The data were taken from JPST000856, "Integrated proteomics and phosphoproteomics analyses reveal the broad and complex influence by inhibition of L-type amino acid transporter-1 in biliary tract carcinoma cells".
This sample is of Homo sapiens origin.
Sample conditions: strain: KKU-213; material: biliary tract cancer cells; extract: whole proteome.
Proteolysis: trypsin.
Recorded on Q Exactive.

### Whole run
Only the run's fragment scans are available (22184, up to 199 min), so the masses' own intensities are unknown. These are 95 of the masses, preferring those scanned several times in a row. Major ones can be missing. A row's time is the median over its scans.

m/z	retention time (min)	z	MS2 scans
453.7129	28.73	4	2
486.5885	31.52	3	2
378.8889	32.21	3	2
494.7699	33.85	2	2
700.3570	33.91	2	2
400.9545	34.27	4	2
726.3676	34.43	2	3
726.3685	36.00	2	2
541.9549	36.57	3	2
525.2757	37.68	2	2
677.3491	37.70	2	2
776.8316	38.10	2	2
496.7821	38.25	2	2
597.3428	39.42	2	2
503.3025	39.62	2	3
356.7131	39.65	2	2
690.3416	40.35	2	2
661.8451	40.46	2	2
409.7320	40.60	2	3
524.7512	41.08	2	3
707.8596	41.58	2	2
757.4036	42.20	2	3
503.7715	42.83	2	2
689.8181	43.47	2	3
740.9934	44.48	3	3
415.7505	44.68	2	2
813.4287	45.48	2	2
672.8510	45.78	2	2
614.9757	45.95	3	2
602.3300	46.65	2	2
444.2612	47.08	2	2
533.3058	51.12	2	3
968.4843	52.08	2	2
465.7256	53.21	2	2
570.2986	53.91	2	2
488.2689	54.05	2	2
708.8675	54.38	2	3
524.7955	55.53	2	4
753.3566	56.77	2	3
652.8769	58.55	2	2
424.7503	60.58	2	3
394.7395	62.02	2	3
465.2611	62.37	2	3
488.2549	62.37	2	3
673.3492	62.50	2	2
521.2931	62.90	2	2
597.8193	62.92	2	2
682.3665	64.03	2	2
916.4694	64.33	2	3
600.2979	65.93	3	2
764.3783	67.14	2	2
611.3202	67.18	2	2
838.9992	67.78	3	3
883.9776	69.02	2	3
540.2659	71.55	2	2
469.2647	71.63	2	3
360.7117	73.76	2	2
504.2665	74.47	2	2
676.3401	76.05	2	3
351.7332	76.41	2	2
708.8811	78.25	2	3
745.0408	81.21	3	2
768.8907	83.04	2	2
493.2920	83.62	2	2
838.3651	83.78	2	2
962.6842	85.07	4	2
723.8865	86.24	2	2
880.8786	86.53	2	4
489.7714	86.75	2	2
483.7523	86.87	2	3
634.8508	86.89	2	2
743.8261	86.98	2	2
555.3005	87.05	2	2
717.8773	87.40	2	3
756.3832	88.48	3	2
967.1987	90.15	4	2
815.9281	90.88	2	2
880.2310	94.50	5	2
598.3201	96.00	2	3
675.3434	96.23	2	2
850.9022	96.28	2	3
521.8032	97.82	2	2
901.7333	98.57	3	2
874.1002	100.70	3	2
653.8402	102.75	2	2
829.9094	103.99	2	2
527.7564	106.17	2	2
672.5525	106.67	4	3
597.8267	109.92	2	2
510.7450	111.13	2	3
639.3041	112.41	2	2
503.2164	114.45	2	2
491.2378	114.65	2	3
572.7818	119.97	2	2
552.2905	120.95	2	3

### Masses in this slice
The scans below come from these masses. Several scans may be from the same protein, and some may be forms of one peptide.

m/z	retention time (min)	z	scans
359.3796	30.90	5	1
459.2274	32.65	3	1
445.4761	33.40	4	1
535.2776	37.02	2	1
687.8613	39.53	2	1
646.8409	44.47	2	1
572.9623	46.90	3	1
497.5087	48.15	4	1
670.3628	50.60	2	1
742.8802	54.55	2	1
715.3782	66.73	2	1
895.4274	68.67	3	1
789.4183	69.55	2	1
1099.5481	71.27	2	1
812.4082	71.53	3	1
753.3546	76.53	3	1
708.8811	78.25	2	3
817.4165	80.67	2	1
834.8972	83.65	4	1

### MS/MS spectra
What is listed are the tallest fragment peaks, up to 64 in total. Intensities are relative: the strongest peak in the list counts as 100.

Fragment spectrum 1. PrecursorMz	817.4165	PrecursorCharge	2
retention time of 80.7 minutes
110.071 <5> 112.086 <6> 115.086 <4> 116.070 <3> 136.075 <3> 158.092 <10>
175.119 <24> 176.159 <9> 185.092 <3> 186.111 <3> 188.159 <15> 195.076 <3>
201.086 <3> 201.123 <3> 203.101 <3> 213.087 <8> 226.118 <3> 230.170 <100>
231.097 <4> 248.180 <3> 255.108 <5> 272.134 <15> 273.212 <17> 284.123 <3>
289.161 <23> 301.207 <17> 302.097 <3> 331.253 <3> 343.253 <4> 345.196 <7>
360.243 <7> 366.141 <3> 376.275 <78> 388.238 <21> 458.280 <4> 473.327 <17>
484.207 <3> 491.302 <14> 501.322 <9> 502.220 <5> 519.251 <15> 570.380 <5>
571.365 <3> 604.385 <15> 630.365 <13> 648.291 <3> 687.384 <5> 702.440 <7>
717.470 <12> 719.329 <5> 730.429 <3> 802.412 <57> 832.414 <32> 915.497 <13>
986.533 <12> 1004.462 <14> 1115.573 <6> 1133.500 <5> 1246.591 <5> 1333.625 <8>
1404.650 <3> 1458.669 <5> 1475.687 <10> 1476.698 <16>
Interpreted peaks: no assignments
Plausible peptides: unknown

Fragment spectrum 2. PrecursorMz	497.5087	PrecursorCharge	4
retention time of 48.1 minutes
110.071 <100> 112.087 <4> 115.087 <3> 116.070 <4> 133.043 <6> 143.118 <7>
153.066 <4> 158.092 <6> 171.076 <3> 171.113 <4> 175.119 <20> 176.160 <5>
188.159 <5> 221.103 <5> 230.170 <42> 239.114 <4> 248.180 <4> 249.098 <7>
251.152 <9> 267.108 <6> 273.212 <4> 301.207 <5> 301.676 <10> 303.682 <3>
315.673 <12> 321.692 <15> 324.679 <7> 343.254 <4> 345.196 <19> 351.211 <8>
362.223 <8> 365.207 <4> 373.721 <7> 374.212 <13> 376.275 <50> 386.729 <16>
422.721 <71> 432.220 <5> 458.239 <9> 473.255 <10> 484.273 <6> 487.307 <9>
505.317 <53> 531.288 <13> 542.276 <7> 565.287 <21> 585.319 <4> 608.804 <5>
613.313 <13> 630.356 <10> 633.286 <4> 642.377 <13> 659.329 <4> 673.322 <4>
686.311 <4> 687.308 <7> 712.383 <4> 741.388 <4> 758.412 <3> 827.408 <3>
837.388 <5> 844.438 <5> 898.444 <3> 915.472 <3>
Interpreted peaks: 376.275 [y1 +K(tmt)], 505.317 [y2 +E], 642.377 [y3 +H], 321.692 [y3^2+], 345.196 [b1 +(tmt)-D], 251.152 [b2^2+ +R], 315.673 [b3^2+ +E], 365.207 [b4^2+ +V], 844.438 [b5 +N(deam)], 422.721 [b5^2+], 915.472 [b6 +A], 458.239 [b6^2+], 565.287 [b8^2+ +VD], 608.804 [b9^2+ +S], 673.322 [b10^2+ +E], 487.307 [y2-H2O], 484.273 [b2-NH3], 613.313 [b3-NH3], 712.383 [b4-NH3], 827.408 [b5-NH3], 898.444 [b6-NH3], 143.118 [int(AV-CO)], 171.113 [int(AV)], 239.114 [int(EH-CO)], 249.098 [int(EH-H2O)], 267.108 [int(EH)], 110.071 [imm(H)], 112.087 [imm(R-NH3)], 230.170 [cleaved tag]
Plausible peptides:
1) (tmt)-DREVN(deam)AVDSEHEK(tmt) | firm, 99%

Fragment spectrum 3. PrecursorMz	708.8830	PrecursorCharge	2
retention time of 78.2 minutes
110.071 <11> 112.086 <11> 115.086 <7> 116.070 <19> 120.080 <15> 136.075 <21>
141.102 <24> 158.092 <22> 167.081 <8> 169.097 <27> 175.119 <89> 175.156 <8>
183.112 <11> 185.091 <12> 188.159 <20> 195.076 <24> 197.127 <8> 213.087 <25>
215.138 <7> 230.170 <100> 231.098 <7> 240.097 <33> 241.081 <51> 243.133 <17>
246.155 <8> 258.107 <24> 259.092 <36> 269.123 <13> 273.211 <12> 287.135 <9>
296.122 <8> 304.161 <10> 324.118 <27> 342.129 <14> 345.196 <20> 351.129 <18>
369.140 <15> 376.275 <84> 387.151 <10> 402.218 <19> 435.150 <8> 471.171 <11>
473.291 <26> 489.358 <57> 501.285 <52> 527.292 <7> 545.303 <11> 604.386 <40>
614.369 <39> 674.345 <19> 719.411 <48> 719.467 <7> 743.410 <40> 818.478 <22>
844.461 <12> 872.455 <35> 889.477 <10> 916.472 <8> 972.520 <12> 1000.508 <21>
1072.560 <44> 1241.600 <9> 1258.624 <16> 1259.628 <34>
Interpreted peaks: 175.119 [y1 +R], 304.161 [y2 +E], 545.303 [y4 +QI], 674.345 [y5 +E], 916.472 [y7 +LE], 1072.560 [y9 +GV], 345.196 [b1 +(tmt)-D], 402.218 [b2 +G], 501.285 [b3 +V], 614.369 [b4 +L], 743.410 [b5 +E], 872.455 [b6 +E], 1000.508 [b7 +Q], 158.092 [y1-NH3], 287.135 [y2-NH3], 527.292 [y4-H2O], 473.291 [a3], 844.461 [a6], 972.520 [a7], 369.140 [int(EEQ-H2O)], 387.151 [int(EEQ)], 112.086 [imm(R-NH3)], 230.170 [cleaved tag]
Plausible peptides:
1) (tmt)-DGVLEEQIER | firm, 99%

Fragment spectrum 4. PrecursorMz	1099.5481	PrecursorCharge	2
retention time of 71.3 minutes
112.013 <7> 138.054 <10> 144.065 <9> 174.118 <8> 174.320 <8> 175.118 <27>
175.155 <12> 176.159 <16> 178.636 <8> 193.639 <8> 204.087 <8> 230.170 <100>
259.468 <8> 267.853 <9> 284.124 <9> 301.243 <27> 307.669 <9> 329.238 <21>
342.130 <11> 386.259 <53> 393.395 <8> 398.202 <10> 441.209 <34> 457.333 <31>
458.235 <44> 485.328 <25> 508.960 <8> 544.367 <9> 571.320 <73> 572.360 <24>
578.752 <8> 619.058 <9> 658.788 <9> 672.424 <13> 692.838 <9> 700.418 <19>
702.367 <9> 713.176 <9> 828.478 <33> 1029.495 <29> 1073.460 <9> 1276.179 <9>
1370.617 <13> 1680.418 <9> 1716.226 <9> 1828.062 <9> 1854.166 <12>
Interpreted peaks: 175.118 [y1 +R], 458.235 [y4 +PGE], 571.320 [y5 +L], 1029.495 [y9], 1370.617 [y12 +PED], 329.238 [b1 +(tmt)-V], 386.259 [b2 +G], 485.328 [b3 +V], 572.360 [b4 +S], 700.418 [b5 +Q], 828.478 [b6 +Q], 441.209 [y4-NH3], 301.243 [a1], 457.333 [a3], 544.367 [a4], 672.424 [a5], 284.124 [int(PGE)], 342.130 [int(PED)], 230.170 [cleaved tag]
Plausible peptides:
1) (tmt)-VGVSQQPEDSQQDLPGER | firm, 99%

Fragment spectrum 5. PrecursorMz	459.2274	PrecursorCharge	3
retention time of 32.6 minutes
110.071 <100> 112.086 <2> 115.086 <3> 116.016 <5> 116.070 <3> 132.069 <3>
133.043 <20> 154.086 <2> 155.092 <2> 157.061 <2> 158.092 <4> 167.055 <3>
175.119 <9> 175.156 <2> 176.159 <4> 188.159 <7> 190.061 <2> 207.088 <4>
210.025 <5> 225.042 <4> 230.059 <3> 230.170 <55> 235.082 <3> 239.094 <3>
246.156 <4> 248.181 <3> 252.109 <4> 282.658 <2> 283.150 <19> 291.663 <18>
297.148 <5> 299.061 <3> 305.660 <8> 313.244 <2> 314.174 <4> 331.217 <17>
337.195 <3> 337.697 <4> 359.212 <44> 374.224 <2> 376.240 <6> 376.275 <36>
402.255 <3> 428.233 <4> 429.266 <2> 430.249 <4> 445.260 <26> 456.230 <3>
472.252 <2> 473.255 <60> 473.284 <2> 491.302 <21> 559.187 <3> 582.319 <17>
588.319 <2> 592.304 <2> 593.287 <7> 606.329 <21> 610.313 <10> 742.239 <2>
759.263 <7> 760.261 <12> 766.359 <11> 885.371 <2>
Interpreted peaks: 376.275 [y1 +K(tmt)], 491.302 [y2 +D], 246.156 [y2^2+], 606.329 [y3 +D], 766.359 [y4 +C(cam)], 359.212 [b1 +(tmt)-E], 473.255 [b2 +N], 610.313 [b3 +H], 305.660 [b3^2+], 885.371 [b5 +C(cam)D], 588.319 [y3-H2O], 456.230 [b2-NH3], 592.304 [b3-H2O], 593.287 [b3-NH3], 297.148 [b3-NH3^2+], 331.217 [a1], 445.260 [a2], 582.319 [a3], 252.109 [int(NH)], 110.071 [imm(H)], 133.043 [imm(C(cam))], 230.170 [cleaved tag]
Plausible peptides:
1) (tmt)-ENHC(cam)DDK(tmt) | firm, 99%

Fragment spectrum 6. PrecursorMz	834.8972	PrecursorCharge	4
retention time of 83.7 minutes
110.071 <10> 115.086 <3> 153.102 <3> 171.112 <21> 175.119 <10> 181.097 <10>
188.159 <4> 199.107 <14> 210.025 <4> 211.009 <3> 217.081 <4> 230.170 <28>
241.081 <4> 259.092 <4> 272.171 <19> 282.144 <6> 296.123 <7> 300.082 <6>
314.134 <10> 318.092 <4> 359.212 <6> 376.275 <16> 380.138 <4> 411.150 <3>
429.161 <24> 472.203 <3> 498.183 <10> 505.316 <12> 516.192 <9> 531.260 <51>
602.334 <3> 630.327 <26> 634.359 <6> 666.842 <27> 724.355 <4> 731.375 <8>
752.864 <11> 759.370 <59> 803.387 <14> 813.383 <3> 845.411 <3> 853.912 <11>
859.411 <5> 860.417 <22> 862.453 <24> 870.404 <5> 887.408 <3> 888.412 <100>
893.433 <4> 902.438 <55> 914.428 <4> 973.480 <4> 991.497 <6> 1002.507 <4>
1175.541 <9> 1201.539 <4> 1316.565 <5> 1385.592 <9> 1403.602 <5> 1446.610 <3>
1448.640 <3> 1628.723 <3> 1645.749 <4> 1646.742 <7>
Interpreted peaks: 376.275 [y1 +K(tmt)], 505.316 [y2 +E], 634.359 [y3 +E], 862.453 [y5 +PM], 991.497 [y6 +E], 666.842 [y10^2+], 724.355 [y11^2+ +D], 752.864 [y12^2+ +G], 803.387 [y13^2+ +T], 853.912 [y14^2+ +T], 359.212 [b1 +(tmt)-E], 531.260 [b3 +GD], 630.327 [b4 +V], 759.370 [b5 +E], 888.412 [b6 +E], 1201.539 [b9 +PTD], 1316.565 [b10 +D], 1403.602 [b11 +S], 973.480 [y6-H2O], 870.404 [b6-H2O], 1385.592 [b11-H2O], 602.334 [a4], 731.375 [a5], 860.417 [a6], 171.112 [int(PT-CO)], 181.097 [int(PT-H2O)], 199.107 [int(PT)], 217.081 [int(TD)], 241.081 [int(EE-H2O)], 259.092 [int(EE)], 296.123 [int(PTD-H2O)], 300.082 [int(DDS-H2O)], 314.134 [int(PTD)], 318.092 [int(DDS)], 429.161 [int(PTDD)], 516.192 [int(PTDDS)], 230.170 [cleaved tag]
Plausible peptides:
1) (tmt)-EGDVEEPTDDSLP(ox)TTGDAGGREPMEEK(tmt) via the M+1 peak | good, 95%

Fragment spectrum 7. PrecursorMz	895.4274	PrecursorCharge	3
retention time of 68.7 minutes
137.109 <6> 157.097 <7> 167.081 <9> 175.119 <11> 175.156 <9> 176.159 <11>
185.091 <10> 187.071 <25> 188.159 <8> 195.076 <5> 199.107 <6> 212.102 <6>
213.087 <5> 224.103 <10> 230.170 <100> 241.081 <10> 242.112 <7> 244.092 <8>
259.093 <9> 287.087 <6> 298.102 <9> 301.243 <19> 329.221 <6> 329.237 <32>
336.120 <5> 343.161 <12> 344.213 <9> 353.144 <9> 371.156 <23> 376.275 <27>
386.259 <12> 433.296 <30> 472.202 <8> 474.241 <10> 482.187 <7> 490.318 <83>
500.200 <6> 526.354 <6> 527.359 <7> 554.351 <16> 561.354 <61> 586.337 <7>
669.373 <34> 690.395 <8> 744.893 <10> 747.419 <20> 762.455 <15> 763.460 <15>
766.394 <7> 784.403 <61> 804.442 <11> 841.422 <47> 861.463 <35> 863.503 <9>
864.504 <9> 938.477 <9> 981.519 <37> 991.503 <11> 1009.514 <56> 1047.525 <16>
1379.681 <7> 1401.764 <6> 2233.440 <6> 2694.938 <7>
Interpreted peaks: 376.275 [y1 +K(tmt)], 433.296 [y2 +G], 490.318 [y3 +G], 561.354 [y4 +A], 690.395 [y5 +E], 747.419 [y6 +G], 804.442 [y7 +G], 861.463 [y8 +G], 1047.525 [y10 +GE], 329.237 [b1 +(tmt)-V], 386.259 [b2 +G], 554.351 [b4 +PA], 669.373 [b5 +D], 784.403 [b6 +D], 841.422 [b7 +G], 938.477 [b8 +P], 1009.514 [b9 +A], 766.394 [b6-H2O], 991.503 [b9-H2O], 301.243 [a1], 526.354 [a4], 981.519 [a9], 157.097 [int(PS-CO)], 167.081 [int(PS-H2O)], 185.091 [int(PS)], 187.071 [int(AD)], 224.103 [int(PSG-H2O)], 241.081 [int(EE-H2O)], 242.112 [int(PSG)], 244.092 [int(GEG)], 259.093 [int(EE)], 371.156 [int(PSGE)], 500.200 [int(PSGEE)], 230.170 [cleaved tag]
Plausible peptides:
1) (tmt)-VGPADDGPAPSGEEEGEGGGEAGGK(tmt) | firm, 99%

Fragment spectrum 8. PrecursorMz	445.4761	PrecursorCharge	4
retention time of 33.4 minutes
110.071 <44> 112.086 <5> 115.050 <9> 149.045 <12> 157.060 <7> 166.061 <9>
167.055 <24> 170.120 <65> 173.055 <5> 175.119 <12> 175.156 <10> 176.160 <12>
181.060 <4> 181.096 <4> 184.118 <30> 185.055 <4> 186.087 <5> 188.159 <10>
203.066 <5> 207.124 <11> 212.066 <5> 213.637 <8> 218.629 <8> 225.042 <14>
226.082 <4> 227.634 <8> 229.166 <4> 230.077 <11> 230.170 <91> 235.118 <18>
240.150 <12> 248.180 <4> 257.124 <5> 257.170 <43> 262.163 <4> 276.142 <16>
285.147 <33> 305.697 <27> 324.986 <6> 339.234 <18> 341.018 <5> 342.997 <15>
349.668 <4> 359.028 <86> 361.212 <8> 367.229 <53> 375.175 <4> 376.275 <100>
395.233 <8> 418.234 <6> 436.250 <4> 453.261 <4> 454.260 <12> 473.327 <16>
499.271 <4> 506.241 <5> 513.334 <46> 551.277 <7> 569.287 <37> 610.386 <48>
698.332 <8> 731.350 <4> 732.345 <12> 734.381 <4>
Interpreted peaks: 376.275 [y1 +K(tmt)], 513.334 [y2 +H], 257.170 [y2^2+], 610.386 [y3 +P], 305.697 [y3^2+], 367.229 [b1 +(tmt)-H], 184.118 [b1^2+], 454.260 [b2 +S], 227.634 [b2^2+], 569.287 [b3 +D], 285.147 [b3^2+], 698.332 [b4 +E], 349.668 [b4^2+], 361.212 [y4-NH3^2+], 418.234 [y6-NH3^2+], 436.250 [b2-H2O], 218.629 [b2-H2O^2+], 551.277 [b3-H2O], 276.142 [b3-H2O^2+], 339.234 [a1], 115.050 [int(GG)], 173.055 [int(DG)], 185.055 [int(SD-H2O)], 186.087 [int(GQ)], 203.066 [int(SD)], 207.124 [int(PH-CO)], 230.077 [int(ND)], 235.118 [int(PH)], 110.071 [imm(H)], 230.170 [cleaved tag]
Plausible peptides:
1) (tmt)-HSDENDGGQPHK(tmt) | firm, 99%

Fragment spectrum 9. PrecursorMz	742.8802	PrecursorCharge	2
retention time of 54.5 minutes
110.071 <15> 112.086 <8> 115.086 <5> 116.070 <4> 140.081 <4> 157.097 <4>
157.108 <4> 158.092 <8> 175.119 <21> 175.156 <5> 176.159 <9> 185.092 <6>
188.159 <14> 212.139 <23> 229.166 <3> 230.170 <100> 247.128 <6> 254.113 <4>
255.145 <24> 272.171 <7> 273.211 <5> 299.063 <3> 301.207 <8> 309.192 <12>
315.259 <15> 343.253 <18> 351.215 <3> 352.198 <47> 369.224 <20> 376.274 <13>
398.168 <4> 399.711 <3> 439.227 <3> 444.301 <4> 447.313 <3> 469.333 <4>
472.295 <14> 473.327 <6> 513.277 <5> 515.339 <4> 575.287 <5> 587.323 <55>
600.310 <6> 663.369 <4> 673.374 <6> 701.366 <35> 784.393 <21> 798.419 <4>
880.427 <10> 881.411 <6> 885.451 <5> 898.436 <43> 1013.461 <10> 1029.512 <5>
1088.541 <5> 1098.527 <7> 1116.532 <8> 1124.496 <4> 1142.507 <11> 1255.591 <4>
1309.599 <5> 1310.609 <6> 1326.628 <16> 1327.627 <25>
Interpreted peaks: 175.119 [y1 +R], 272.171 [y2 +P], 369.224 [y3 +P], 513.277 [y5 +GS], 600.310 [y6 +S], 784.393 [y8 +PS], 898.436 [y9 +N], 1013.461 [y10 +D], 1142.507 [y11 +E], 343.253 [b1 +(tmt)-L], 472.295 [b2 +E], 587.323 [b3 +D], 701.366 [b4 +N], 798.419 [b5 +P], 885.451 [b6 +S], 1029.512 [b8 +SG], 1116.532 [b9 +S], 157.108 [y1-H2O], 158.092 [y1-NH3], 255.145 [y2-NH3], 351.215 [y3-H2O], 352.198 [y3-NH3], 439.227 [y4-NH3], 880.427 [y9-H2O], 881.411 [y9-NH3], 1124.496 [y11-H2O], 1098.527 [b9-H2O], 315.259 [a1], 444.301 [a2], 673.374 [a4], 1088.541 [a9], 157.097 [int(PS-CO)], 185.092 [int(PS)], 112.086 [imm(R-NH3)], 230.170 [cleaved tag]
Plausible peptides:
1) (tmt)-LEDNPSSGSPPR | firm, 99%

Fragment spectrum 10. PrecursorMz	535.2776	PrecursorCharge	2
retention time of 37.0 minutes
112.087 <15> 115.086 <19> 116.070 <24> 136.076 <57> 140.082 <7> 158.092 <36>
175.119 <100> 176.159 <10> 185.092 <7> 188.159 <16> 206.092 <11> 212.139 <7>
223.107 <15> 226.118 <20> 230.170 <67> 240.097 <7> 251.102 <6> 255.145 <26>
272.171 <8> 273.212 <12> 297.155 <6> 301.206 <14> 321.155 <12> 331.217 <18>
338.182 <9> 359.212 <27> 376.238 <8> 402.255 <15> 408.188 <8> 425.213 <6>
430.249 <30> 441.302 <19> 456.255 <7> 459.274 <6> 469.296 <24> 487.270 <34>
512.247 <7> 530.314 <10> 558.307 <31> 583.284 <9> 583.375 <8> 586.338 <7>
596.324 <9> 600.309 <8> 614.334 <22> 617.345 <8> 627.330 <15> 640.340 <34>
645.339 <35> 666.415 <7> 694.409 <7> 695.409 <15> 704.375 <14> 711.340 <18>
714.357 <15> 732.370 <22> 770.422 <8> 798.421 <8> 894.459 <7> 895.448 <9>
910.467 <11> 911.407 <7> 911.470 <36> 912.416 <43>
Interpreted peaks: 175.119 [y1 +R], 338.182 [y2 +Y], 425.213 [y3 +S], 512.247 [y4 +S], 583.284 [y5 +A], 711.340 [y6 +Q], 359.212 [b1 +(tmt)-E], 487.270 [b2 +Q], 558.307 [b3 +A], 645.339 [b4 +S], 732.370 [b5 +S], 158.092 [y1-NH3], 321.155 [y2-NH3], 408.188 [y3-NH3], 627.330 [b4-H2O], 714.357 [b5-H2O], 331.217 [a1], 459.274 [a2], 530.314 [a3], 617.345 [a4], 704.375 [a5], 223.107 [int(SY-CO)], 251.102 [int(SY)], 112.087 [imm(R-NH3)], 136.076 [imm(Y)], 230.170 [cleaved tag]
Plausible peptides:
1) (tmt)-EQASSYR | firm, 99%

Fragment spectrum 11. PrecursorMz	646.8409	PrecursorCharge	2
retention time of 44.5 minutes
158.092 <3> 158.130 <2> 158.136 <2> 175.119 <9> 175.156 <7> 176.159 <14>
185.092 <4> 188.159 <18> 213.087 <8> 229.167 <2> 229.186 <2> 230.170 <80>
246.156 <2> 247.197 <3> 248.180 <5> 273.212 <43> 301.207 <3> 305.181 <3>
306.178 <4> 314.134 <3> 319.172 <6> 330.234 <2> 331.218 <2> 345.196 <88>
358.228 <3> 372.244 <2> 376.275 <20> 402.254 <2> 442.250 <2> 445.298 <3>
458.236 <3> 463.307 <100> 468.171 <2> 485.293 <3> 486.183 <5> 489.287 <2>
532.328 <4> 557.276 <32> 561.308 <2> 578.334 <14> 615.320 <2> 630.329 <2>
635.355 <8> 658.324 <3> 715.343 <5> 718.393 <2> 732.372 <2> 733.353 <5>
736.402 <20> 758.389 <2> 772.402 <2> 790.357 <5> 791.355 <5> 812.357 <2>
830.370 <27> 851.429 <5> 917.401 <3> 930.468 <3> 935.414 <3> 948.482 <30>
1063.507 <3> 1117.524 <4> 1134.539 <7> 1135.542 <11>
Interpreted peaks: 376.275 [y1 +K(tmt)], 463.307 [y2 +S], 578.334 [y3 +N(deam)], 635.355 [y4 +G], 736.402 [y5 +T], 851.429 [y6 +D], 948.482 [y7 +P], 345.196 [b1 +(tmt)-D], 442.250 [b2 +P], 557.276 [b3 +D], 658.324 [b4 +T], 715.343 [b5 +G], 830.370 [b6 +N(deam)], 917.401 [b7 +S], 445.298 [y2-H2O], 561.308 [y3-NH3], 718.393 [y5-H2O], 930.468 [y7-H2O], 812.357 [b6-H2O], 630.329 [a4], 185.092 [int(PD-CO)], 213.087 [int(PD)], 314.134 [int(PDT)], 486.183 [int(PDTGN(deam))], 230.170 [cleaved tag]
Plausible peptides:
1) (tmt)-DPDTGN(deam)SK(tmt) | firm, 99%

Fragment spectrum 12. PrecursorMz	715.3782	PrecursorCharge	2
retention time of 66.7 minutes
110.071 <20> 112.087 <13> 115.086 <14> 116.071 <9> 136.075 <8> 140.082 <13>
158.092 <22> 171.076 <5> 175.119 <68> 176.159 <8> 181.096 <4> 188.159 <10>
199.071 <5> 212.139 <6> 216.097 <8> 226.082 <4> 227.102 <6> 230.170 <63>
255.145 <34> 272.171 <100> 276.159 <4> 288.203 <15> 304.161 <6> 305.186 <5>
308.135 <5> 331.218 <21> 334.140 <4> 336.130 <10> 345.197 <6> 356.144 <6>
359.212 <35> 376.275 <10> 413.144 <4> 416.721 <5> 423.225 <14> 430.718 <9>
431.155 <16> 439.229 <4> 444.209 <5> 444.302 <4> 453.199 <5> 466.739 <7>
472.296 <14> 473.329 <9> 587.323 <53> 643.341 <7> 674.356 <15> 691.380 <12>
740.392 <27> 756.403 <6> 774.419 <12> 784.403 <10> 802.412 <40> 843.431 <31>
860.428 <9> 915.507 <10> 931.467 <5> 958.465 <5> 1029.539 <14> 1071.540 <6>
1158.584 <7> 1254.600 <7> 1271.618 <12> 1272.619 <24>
Interpreted peaks: 175.119 [y1 +R], 272.171 [y2 +P], 756.403 [y6], 843.431 [y7 +S], 958.465 [y8 +D], 1071.540 [y9 +L], 359.212 [b1 +(tmt)-E], 472.296 [b2 +L], 587.323 [b3 +D], 674.356 [b4 +S], 802.412 [b5 +Q], 1029.539 [b7 +LN], 1158.584 [b8 +E], 158.092 [y1-NH3], 255.145 [y2-NH3], 784.403 [b5-H2O], 331.218 [a1], 444.302 [a2], 774.419 [a5], 216.097 [int(SQ)], 227.102 [int(EP)], 444.209 [int(LDSQ)], 112.087 [imm(R-NH3)], 230.170 [cleaved tag]
Plausible peptides:
1) (tmt)-ELDSQLNEPR | firm, 99%

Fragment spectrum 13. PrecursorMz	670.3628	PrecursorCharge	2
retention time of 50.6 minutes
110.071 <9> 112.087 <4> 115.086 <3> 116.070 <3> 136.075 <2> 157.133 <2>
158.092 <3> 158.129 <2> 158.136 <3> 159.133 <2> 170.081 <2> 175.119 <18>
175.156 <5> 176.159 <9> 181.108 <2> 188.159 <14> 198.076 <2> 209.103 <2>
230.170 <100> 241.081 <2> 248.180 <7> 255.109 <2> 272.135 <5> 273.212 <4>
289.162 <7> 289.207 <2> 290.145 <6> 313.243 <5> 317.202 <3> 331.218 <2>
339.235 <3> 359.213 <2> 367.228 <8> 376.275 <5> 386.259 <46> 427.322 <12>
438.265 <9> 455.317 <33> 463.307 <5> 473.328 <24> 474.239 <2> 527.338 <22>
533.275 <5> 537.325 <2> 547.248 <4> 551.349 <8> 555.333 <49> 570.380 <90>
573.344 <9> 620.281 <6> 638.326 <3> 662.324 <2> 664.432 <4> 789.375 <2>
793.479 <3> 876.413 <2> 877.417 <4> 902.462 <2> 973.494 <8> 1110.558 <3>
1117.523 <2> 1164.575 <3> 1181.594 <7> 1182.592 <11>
Interpreted peaks: 175.119 [y1 +R], 289.162 [y2 +N], 547.248 [y4 +EE], 789.375 [y6 +LE], 902.462 [y7 +L], 973.494 [y8 +A], 367.228 [b1 +(tmt)-H], 438.265 [b2 +A], 551.349 [b3 +L], 664.432 [b4 +L], 793.479 [b5 +E], 158.092 [y1-NH3], 272.135 [y2-NH3], 339.235 [a1], 110.071 [imm(H)], 112.087 [imm(R-NH3)], 230.170 [cleaved tag]
Plausible peptides:
1) (tmt)-HALLEEENR | good, 90%

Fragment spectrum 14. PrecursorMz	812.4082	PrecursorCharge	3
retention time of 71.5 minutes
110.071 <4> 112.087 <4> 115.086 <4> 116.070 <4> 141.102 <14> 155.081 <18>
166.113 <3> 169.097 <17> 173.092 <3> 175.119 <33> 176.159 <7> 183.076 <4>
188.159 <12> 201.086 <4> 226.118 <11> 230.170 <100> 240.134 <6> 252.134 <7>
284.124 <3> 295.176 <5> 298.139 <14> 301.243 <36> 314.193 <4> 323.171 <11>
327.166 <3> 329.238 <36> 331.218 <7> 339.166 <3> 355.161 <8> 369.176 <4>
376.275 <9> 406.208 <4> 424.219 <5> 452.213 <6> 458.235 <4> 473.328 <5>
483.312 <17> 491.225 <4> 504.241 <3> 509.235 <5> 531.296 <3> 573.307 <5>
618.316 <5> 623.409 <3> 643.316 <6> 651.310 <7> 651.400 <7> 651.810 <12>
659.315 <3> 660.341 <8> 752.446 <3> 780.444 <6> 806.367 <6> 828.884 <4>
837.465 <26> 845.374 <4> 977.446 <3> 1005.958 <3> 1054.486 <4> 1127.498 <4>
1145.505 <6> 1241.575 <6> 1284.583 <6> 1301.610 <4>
Interpreted peaks: 175.119 [y1 +R], 331.218 [y2 +R], 166.113 [y2^2+], 531.296 [y4 +AE], 660.341 [y5 +E], 1301.610 [y12], 651.310 [y12^2+], 329.238 [b1 +(tmt)-V], 483.312 [b3 +PG], 651.400 [b5 +PA], 780.444 [b6 +E], 837.465 [b7 +G], 314.193 [y2-NH3], 643.316 [y5-NH3], 845.374 [y7-NH3], 1284.583 [y12-NH3], 301.243 [a1], 623.409 [a5], 752.446 [a6], 226.118 [int(GPA)], 240.134 [int(PAA)], 252.134 [int(PGP)], 284.124 [int(EGP)], 298.139 [int(PAE)], 323.171 [int(PGPA)], 355.161 [int(GPAE)], 369.176 [int(AEPA)], 452.213 [int(PGPAE)], 509.235 [int(PGPAEG)], 112.087 [imm(R-NH3)], 230.170 [cleaved tag]
Plausible peptides:
1) (tmt)-VPGPAEGPAEPAAEASDEAERR | good, 90%

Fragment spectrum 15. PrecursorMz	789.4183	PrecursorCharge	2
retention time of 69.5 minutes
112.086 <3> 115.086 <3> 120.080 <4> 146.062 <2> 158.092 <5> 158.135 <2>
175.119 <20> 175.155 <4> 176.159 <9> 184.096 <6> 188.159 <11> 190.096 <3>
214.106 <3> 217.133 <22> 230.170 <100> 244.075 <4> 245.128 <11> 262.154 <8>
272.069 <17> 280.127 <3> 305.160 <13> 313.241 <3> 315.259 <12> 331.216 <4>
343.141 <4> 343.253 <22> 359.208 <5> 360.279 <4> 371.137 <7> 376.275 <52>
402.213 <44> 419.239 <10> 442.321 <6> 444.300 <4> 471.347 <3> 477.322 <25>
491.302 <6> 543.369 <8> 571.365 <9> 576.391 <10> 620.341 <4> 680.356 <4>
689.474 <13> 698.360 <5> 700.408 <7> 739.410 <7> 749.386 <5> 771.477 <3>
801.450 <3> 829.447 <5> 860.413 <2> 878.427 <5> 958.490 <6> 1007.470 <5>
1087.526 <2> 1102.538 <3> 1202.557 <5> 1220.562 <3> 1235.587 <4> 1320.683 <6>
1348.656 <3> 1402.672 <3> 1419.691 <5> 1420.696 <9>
Interpreted peaks: 376.275 [y1 +K(tmt)], 491.302 [y2 +D], 620.341 [y3 +E], 749.386 [y4 +E], 878.427 [y5 +E], 1007.470 [y6 +E], 1235.587 [y7 +K(succ)], 343.253 [b1 +(tmt)-L], 571.365 [b2 +K(succ)], 700.408 [b3 +E], 829.447 [b4 +E], 958.490 [b5 +E], 1087.526 [b6 +E], 1202.557 [b7 +D], 860.413 [y5-H2O], 315.259 [a1], 543.369 [a2], 801.450 [a4], 230.170 [cleaved tag]
Plausible peptides:
1) (tmt)-LK(succ)EEEEDK(tmt) | good, 90%

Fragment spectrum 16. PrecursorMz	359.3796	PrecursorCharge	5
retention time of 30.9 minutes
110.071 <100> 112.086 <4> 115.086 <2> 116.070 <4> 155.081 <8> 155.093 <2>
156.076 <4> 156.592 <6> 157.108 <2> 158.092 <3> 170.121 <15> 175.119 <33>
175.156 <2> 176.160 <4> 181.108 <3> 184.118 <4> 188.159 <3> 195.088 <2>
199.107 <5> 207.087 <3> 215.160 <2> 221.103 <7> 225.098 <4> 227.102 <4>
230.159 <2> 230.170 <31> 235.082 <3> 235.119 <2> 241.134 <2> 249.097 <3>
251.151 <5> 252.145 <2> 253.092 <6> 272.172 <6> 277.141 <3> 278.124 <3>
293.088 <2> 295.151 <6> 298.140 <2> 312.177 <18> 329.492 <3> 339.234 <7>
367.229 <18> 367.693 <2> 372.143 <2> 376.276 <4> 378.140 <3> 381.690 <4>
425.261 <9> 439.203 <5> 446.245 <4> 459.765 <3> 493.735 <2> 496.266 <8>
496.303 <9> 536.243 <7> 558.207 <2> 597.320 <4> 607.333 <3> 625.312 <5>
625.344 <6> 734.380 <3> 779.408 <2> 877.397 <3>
Interpreted peaks: 175.119 [y1 +R], 312.177 [y2 +H], 156.592 [y2^2+], 425.261 [y3 +L], 496.303 [y4 +A], 625.344 [y5 +E], 779.408 [y7 +GP], 367.229 [b1 +(tmt)-H], 184.118 [b1^2+], 496.266 [b2 +E], 625.312 [b3 +E], 381.690 [b4^2+ +H], 877.397 [b5 +D], 439.203 [b5^2+], 536.243 [b7^2+ +HG], 157.108 [y1-H2O], 158.092 [y1-NH3], 295.151 [y2-NH3], 607.333 [y5-H2O], 339.234 [a1], 597.320 [a3], 155.081 [int(GP)], 195.088 [int(HG)], 199.107 [int(PE-CO)], 225.098 [int(HD-CO)], 227.102 [int(PE)], 251.151 [int(LH)], 253.092 [int(HD)], 298.140 [int(PEA)], 110.071 [imm(H)], 112.086 [imm(R-NH3)], 230.170 [cleaved tag]
Plausible peptides:
1) (tmt)-HEEHDHGPEALHR | firm, 99%

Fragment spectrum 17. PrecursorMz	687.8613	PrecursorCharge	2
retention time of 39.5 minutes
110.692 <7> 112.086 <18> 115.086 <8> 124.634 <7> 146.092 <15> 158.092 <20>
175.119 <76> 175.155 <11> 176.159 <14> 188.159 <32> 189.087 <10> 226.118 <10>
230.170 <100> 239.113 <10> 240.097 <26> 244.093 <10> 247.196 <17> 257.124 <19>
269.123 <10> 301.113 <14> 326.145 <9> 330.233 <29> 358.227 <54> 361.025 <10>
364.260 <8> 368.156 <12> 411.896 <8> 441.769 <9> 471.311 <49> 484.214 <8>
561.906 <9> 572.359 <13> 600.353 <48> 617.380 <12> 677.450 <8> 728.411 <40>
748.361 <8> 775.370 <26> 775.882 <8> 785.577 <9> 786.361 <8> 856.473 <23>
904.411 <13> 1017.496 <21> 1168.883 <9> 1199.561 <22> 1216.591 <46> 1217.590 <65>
Interpreted peaks: 175.119 [y1 +R], 775.370 [y6], 904.411 [y7 +E], 1017.496 [y8 +L], 358.227 [b1 +(tmt)-Q], 471.311 [b2 +L], 600.353 [b3 +E], 728.411 [b4 +Q], 856.473 [b5 +Q], 158.092 [y1-NH3], 330.233 [a1], 572.359 [a3], 257.124 [int(QQ)], 112.086 [imm(R-NH3)], 230.170 [cleaved tag]
Plausible peptides:
1) (tmt)-QLEQQQSER | firm, 99%

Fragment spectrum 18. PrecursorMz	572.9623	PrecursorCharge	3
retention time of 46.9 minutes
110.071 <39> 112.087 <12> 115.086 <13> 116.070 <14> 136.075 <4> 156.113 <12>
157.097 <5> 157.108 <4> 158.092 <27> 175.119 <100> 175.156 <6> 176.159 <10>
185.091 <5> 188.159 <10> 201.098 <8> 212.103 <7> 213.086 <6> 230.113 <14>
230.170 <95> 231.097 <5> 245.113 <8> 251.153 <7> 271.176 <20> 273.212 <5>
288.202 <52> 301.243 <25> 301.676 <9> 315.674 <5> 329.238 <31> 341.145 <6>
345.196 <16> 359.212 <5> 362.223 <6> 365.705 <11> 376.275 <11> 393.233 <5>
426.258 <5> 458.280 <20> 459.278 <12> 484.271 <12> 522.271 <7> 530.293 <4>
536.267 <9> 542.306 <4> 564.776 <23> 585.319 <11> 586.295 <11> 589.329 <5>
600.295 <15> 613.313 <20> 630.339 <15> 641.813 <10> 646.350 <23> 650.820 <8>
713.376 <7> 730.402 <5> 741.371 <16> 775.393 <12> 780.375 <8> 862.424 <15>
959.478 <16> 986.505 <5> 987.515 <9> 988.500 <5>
Interpreted peaks: 175.119 [y1 +R], 288.202 [y2 +L], 589.329 [y5 +ATE], 646.350 [y6 +G], 775.393 [y7 +E], 862.424 [y8 +S], 959.478 [y9 +P], 345.196 [b1 +(tmt)-D], 251.153 [b2^2+ +R], 630.339 [b3 +E], 315.674 [b3^2+], 536.267 [b7^2+], 564.776 [b8^2+ +G], 600.295 [b9^2+ +A], 650.820 [b10^2+ +T], 157.108 [y1-H2O], 158.092 [y1-NH3], 271.176 [y2-NH3], 484.271 [b2-NH3], 613.313 [b3-NH3], 741.371 [b4-NH3], 641.813 [b10-H2O^2+], 157.097 [int(PS-CO)], 185.091 [int(PS)], 212.103 [int(GAT-H2O)], 213.086 [int(TE-H2O)], 230.113 [int(GAT)], 231.097 [int(TE)], 112.087 [imm(R-NH3)], 230.170 [cleaved tag]
Plausible peptides:
1) (tmt)-DREQPSEGATELR | firm, 99%

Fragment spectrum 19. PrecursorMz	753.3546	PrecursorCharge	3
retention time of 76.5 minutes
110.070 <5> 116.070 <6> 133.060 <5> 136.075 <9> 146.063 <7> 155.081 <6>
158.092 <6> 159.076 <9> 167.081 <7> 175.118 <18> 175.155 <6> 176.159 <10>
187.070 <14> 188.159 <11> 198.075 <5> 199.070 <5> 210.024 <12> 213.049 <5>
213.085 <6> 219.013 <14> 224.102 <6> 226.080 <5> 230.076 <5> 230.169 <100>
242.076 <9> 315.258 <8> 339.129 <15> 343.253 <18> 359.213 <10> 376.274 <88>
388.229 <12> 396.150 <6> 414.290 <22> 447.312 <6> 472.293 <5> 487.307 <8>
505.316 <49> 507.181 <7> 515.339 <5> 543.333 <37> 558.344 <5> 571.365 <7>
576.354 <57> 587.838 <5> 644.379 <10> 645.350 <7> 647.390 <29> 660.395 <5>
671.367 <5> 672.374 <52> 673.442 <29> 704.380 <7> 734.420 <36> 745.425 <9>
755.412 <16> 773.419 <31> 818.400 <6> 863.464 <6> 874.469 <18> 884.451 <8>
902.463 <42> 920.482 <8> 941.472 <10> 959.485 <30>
Interpreted peaks: 376.274 [y1 +K(tmt)], 505.316 [y2 +E], 576.354 [y3 +A], 647.390 [y4 +A], 734.420 [y5 +S], 863.464 [y6 +E], 920.482 [y7 +G], 343.253 [b1 +(tmt)-L], 414.290 [b2 +A], 543.333 [b3 +E], 672.374 [b4 +E], 773.419 [b5 +T], 902.463 [b6 +E], 959.485 [b7 +G], 487.307 [y2-H2O], 558.344 [y3-H2O], 755.412 [b5-H2O], 884.451 [b6-H2O], 941.472 [b7-H2O], 315.258 [a1], 515.339 [a3], 644.379 [a4], 745.425 [a5], 874.469 [a6], 155.081 [int(GP)], 159.076 [int(SA)], 187.070 [int(EG)], 230.169 [cleaved tag]
Plausible peptides:
1) (tmt)-LAEETEGPS(ph)DGESAAEK(tmt) | firm, 99%

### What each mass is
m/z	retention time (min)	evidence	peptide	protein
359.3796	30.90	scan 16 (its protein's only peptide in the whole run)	(tmt)-HEEHDHGPEALHR	SLC39A10 (rests on one peptide)
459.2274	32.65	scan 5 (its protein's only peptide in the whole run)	(tmt)-ENHC(cam)DDK(tmt)	CHM (rests on one peptide)
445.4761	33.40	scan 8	(tmt)-HSDENDGGQPHK(tmt)	NCBP1
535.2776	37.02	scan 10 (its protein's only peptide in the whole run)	(tmt)-EQASSYR	DSG3 (rests on one peptide)
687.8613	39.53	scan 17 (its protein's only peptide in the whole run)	(tmt)-QLEQQQSER	IFFO2 (rests on one peptide)
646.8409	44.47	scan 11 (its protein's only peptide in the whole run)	(tmt)-DPDTGN(deam)SK(tmt)	SF3B4 (rests on one peptide)
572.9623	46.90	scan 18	(tmt)-DREQPSEGATELR	RREB1
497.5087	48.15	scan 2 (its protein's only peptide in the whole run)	(tmt)-DREVN(deam)AVDSEHEK(tmt)	IDE (rests on one peptide)
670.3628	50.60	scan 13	(tmt)-HALLEEENR	PLXNB2
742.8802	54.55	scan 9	(tmt)-LEDNPSSGSPPR	CTDSPL2
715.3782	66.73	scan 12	(tmt)-ELDSQLNEPR	NUP98
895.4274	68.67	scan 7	(tmt)-VGPADDGPAPSGEEEGEGGGEAGGK(tmt)	GTF3C4
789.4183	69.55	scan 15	(tmt)-LK(succ)EEEEDK(tmt)	CALR
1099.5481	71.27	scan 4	(tmt)-VGVSQQPEDSQQDLPGER	PLXNB2
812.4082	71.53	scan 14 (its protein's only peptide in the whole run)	(tmt)-VPGPAEGPAEPAAEASDEAERR	TMEM132A (rests on one peptide)
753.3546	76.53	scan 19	(tmt)-LAEETEGPS(ph)DGESAAEK(tmt)	RREB1
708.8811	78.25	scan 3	(tmt)-DGVLEEQIER	NCBP1
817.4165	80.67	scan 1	unlabelled	-
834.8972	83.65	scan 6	(tmt)-EGDVEEPTDDSLP(ox)TTGDAGGREPMEEK(tmt) via the M+1 peak	GTF3C4

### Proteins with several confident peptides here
- Scans 3 and 8: 2 peptides of Nuclear cap-binding protein subunit 1 (NCBP1, Q09161). These scans cover residues 6-17 and 685-694 of its 790 residues.
- Scans 4 and 13: 2 peptides of Plexin-B2 (PLXNB2, O15031). These scans cover residues 1561-1587 of its 1838 residues.
- Scans 6 and 7: 2 peptides of General transcription factor 3C polypeptide 4 (GTF3C4, Q9UKN8). These scans cover residues 9-33 and 642-668 of its 822 residues.
- Scans 18 and 19: 2 peptides of Ras-responsive element-binding protein 1 (RREB1, Q92766). These scans cover residues 1291-1303 and 1467-1483 of its 1687 residues.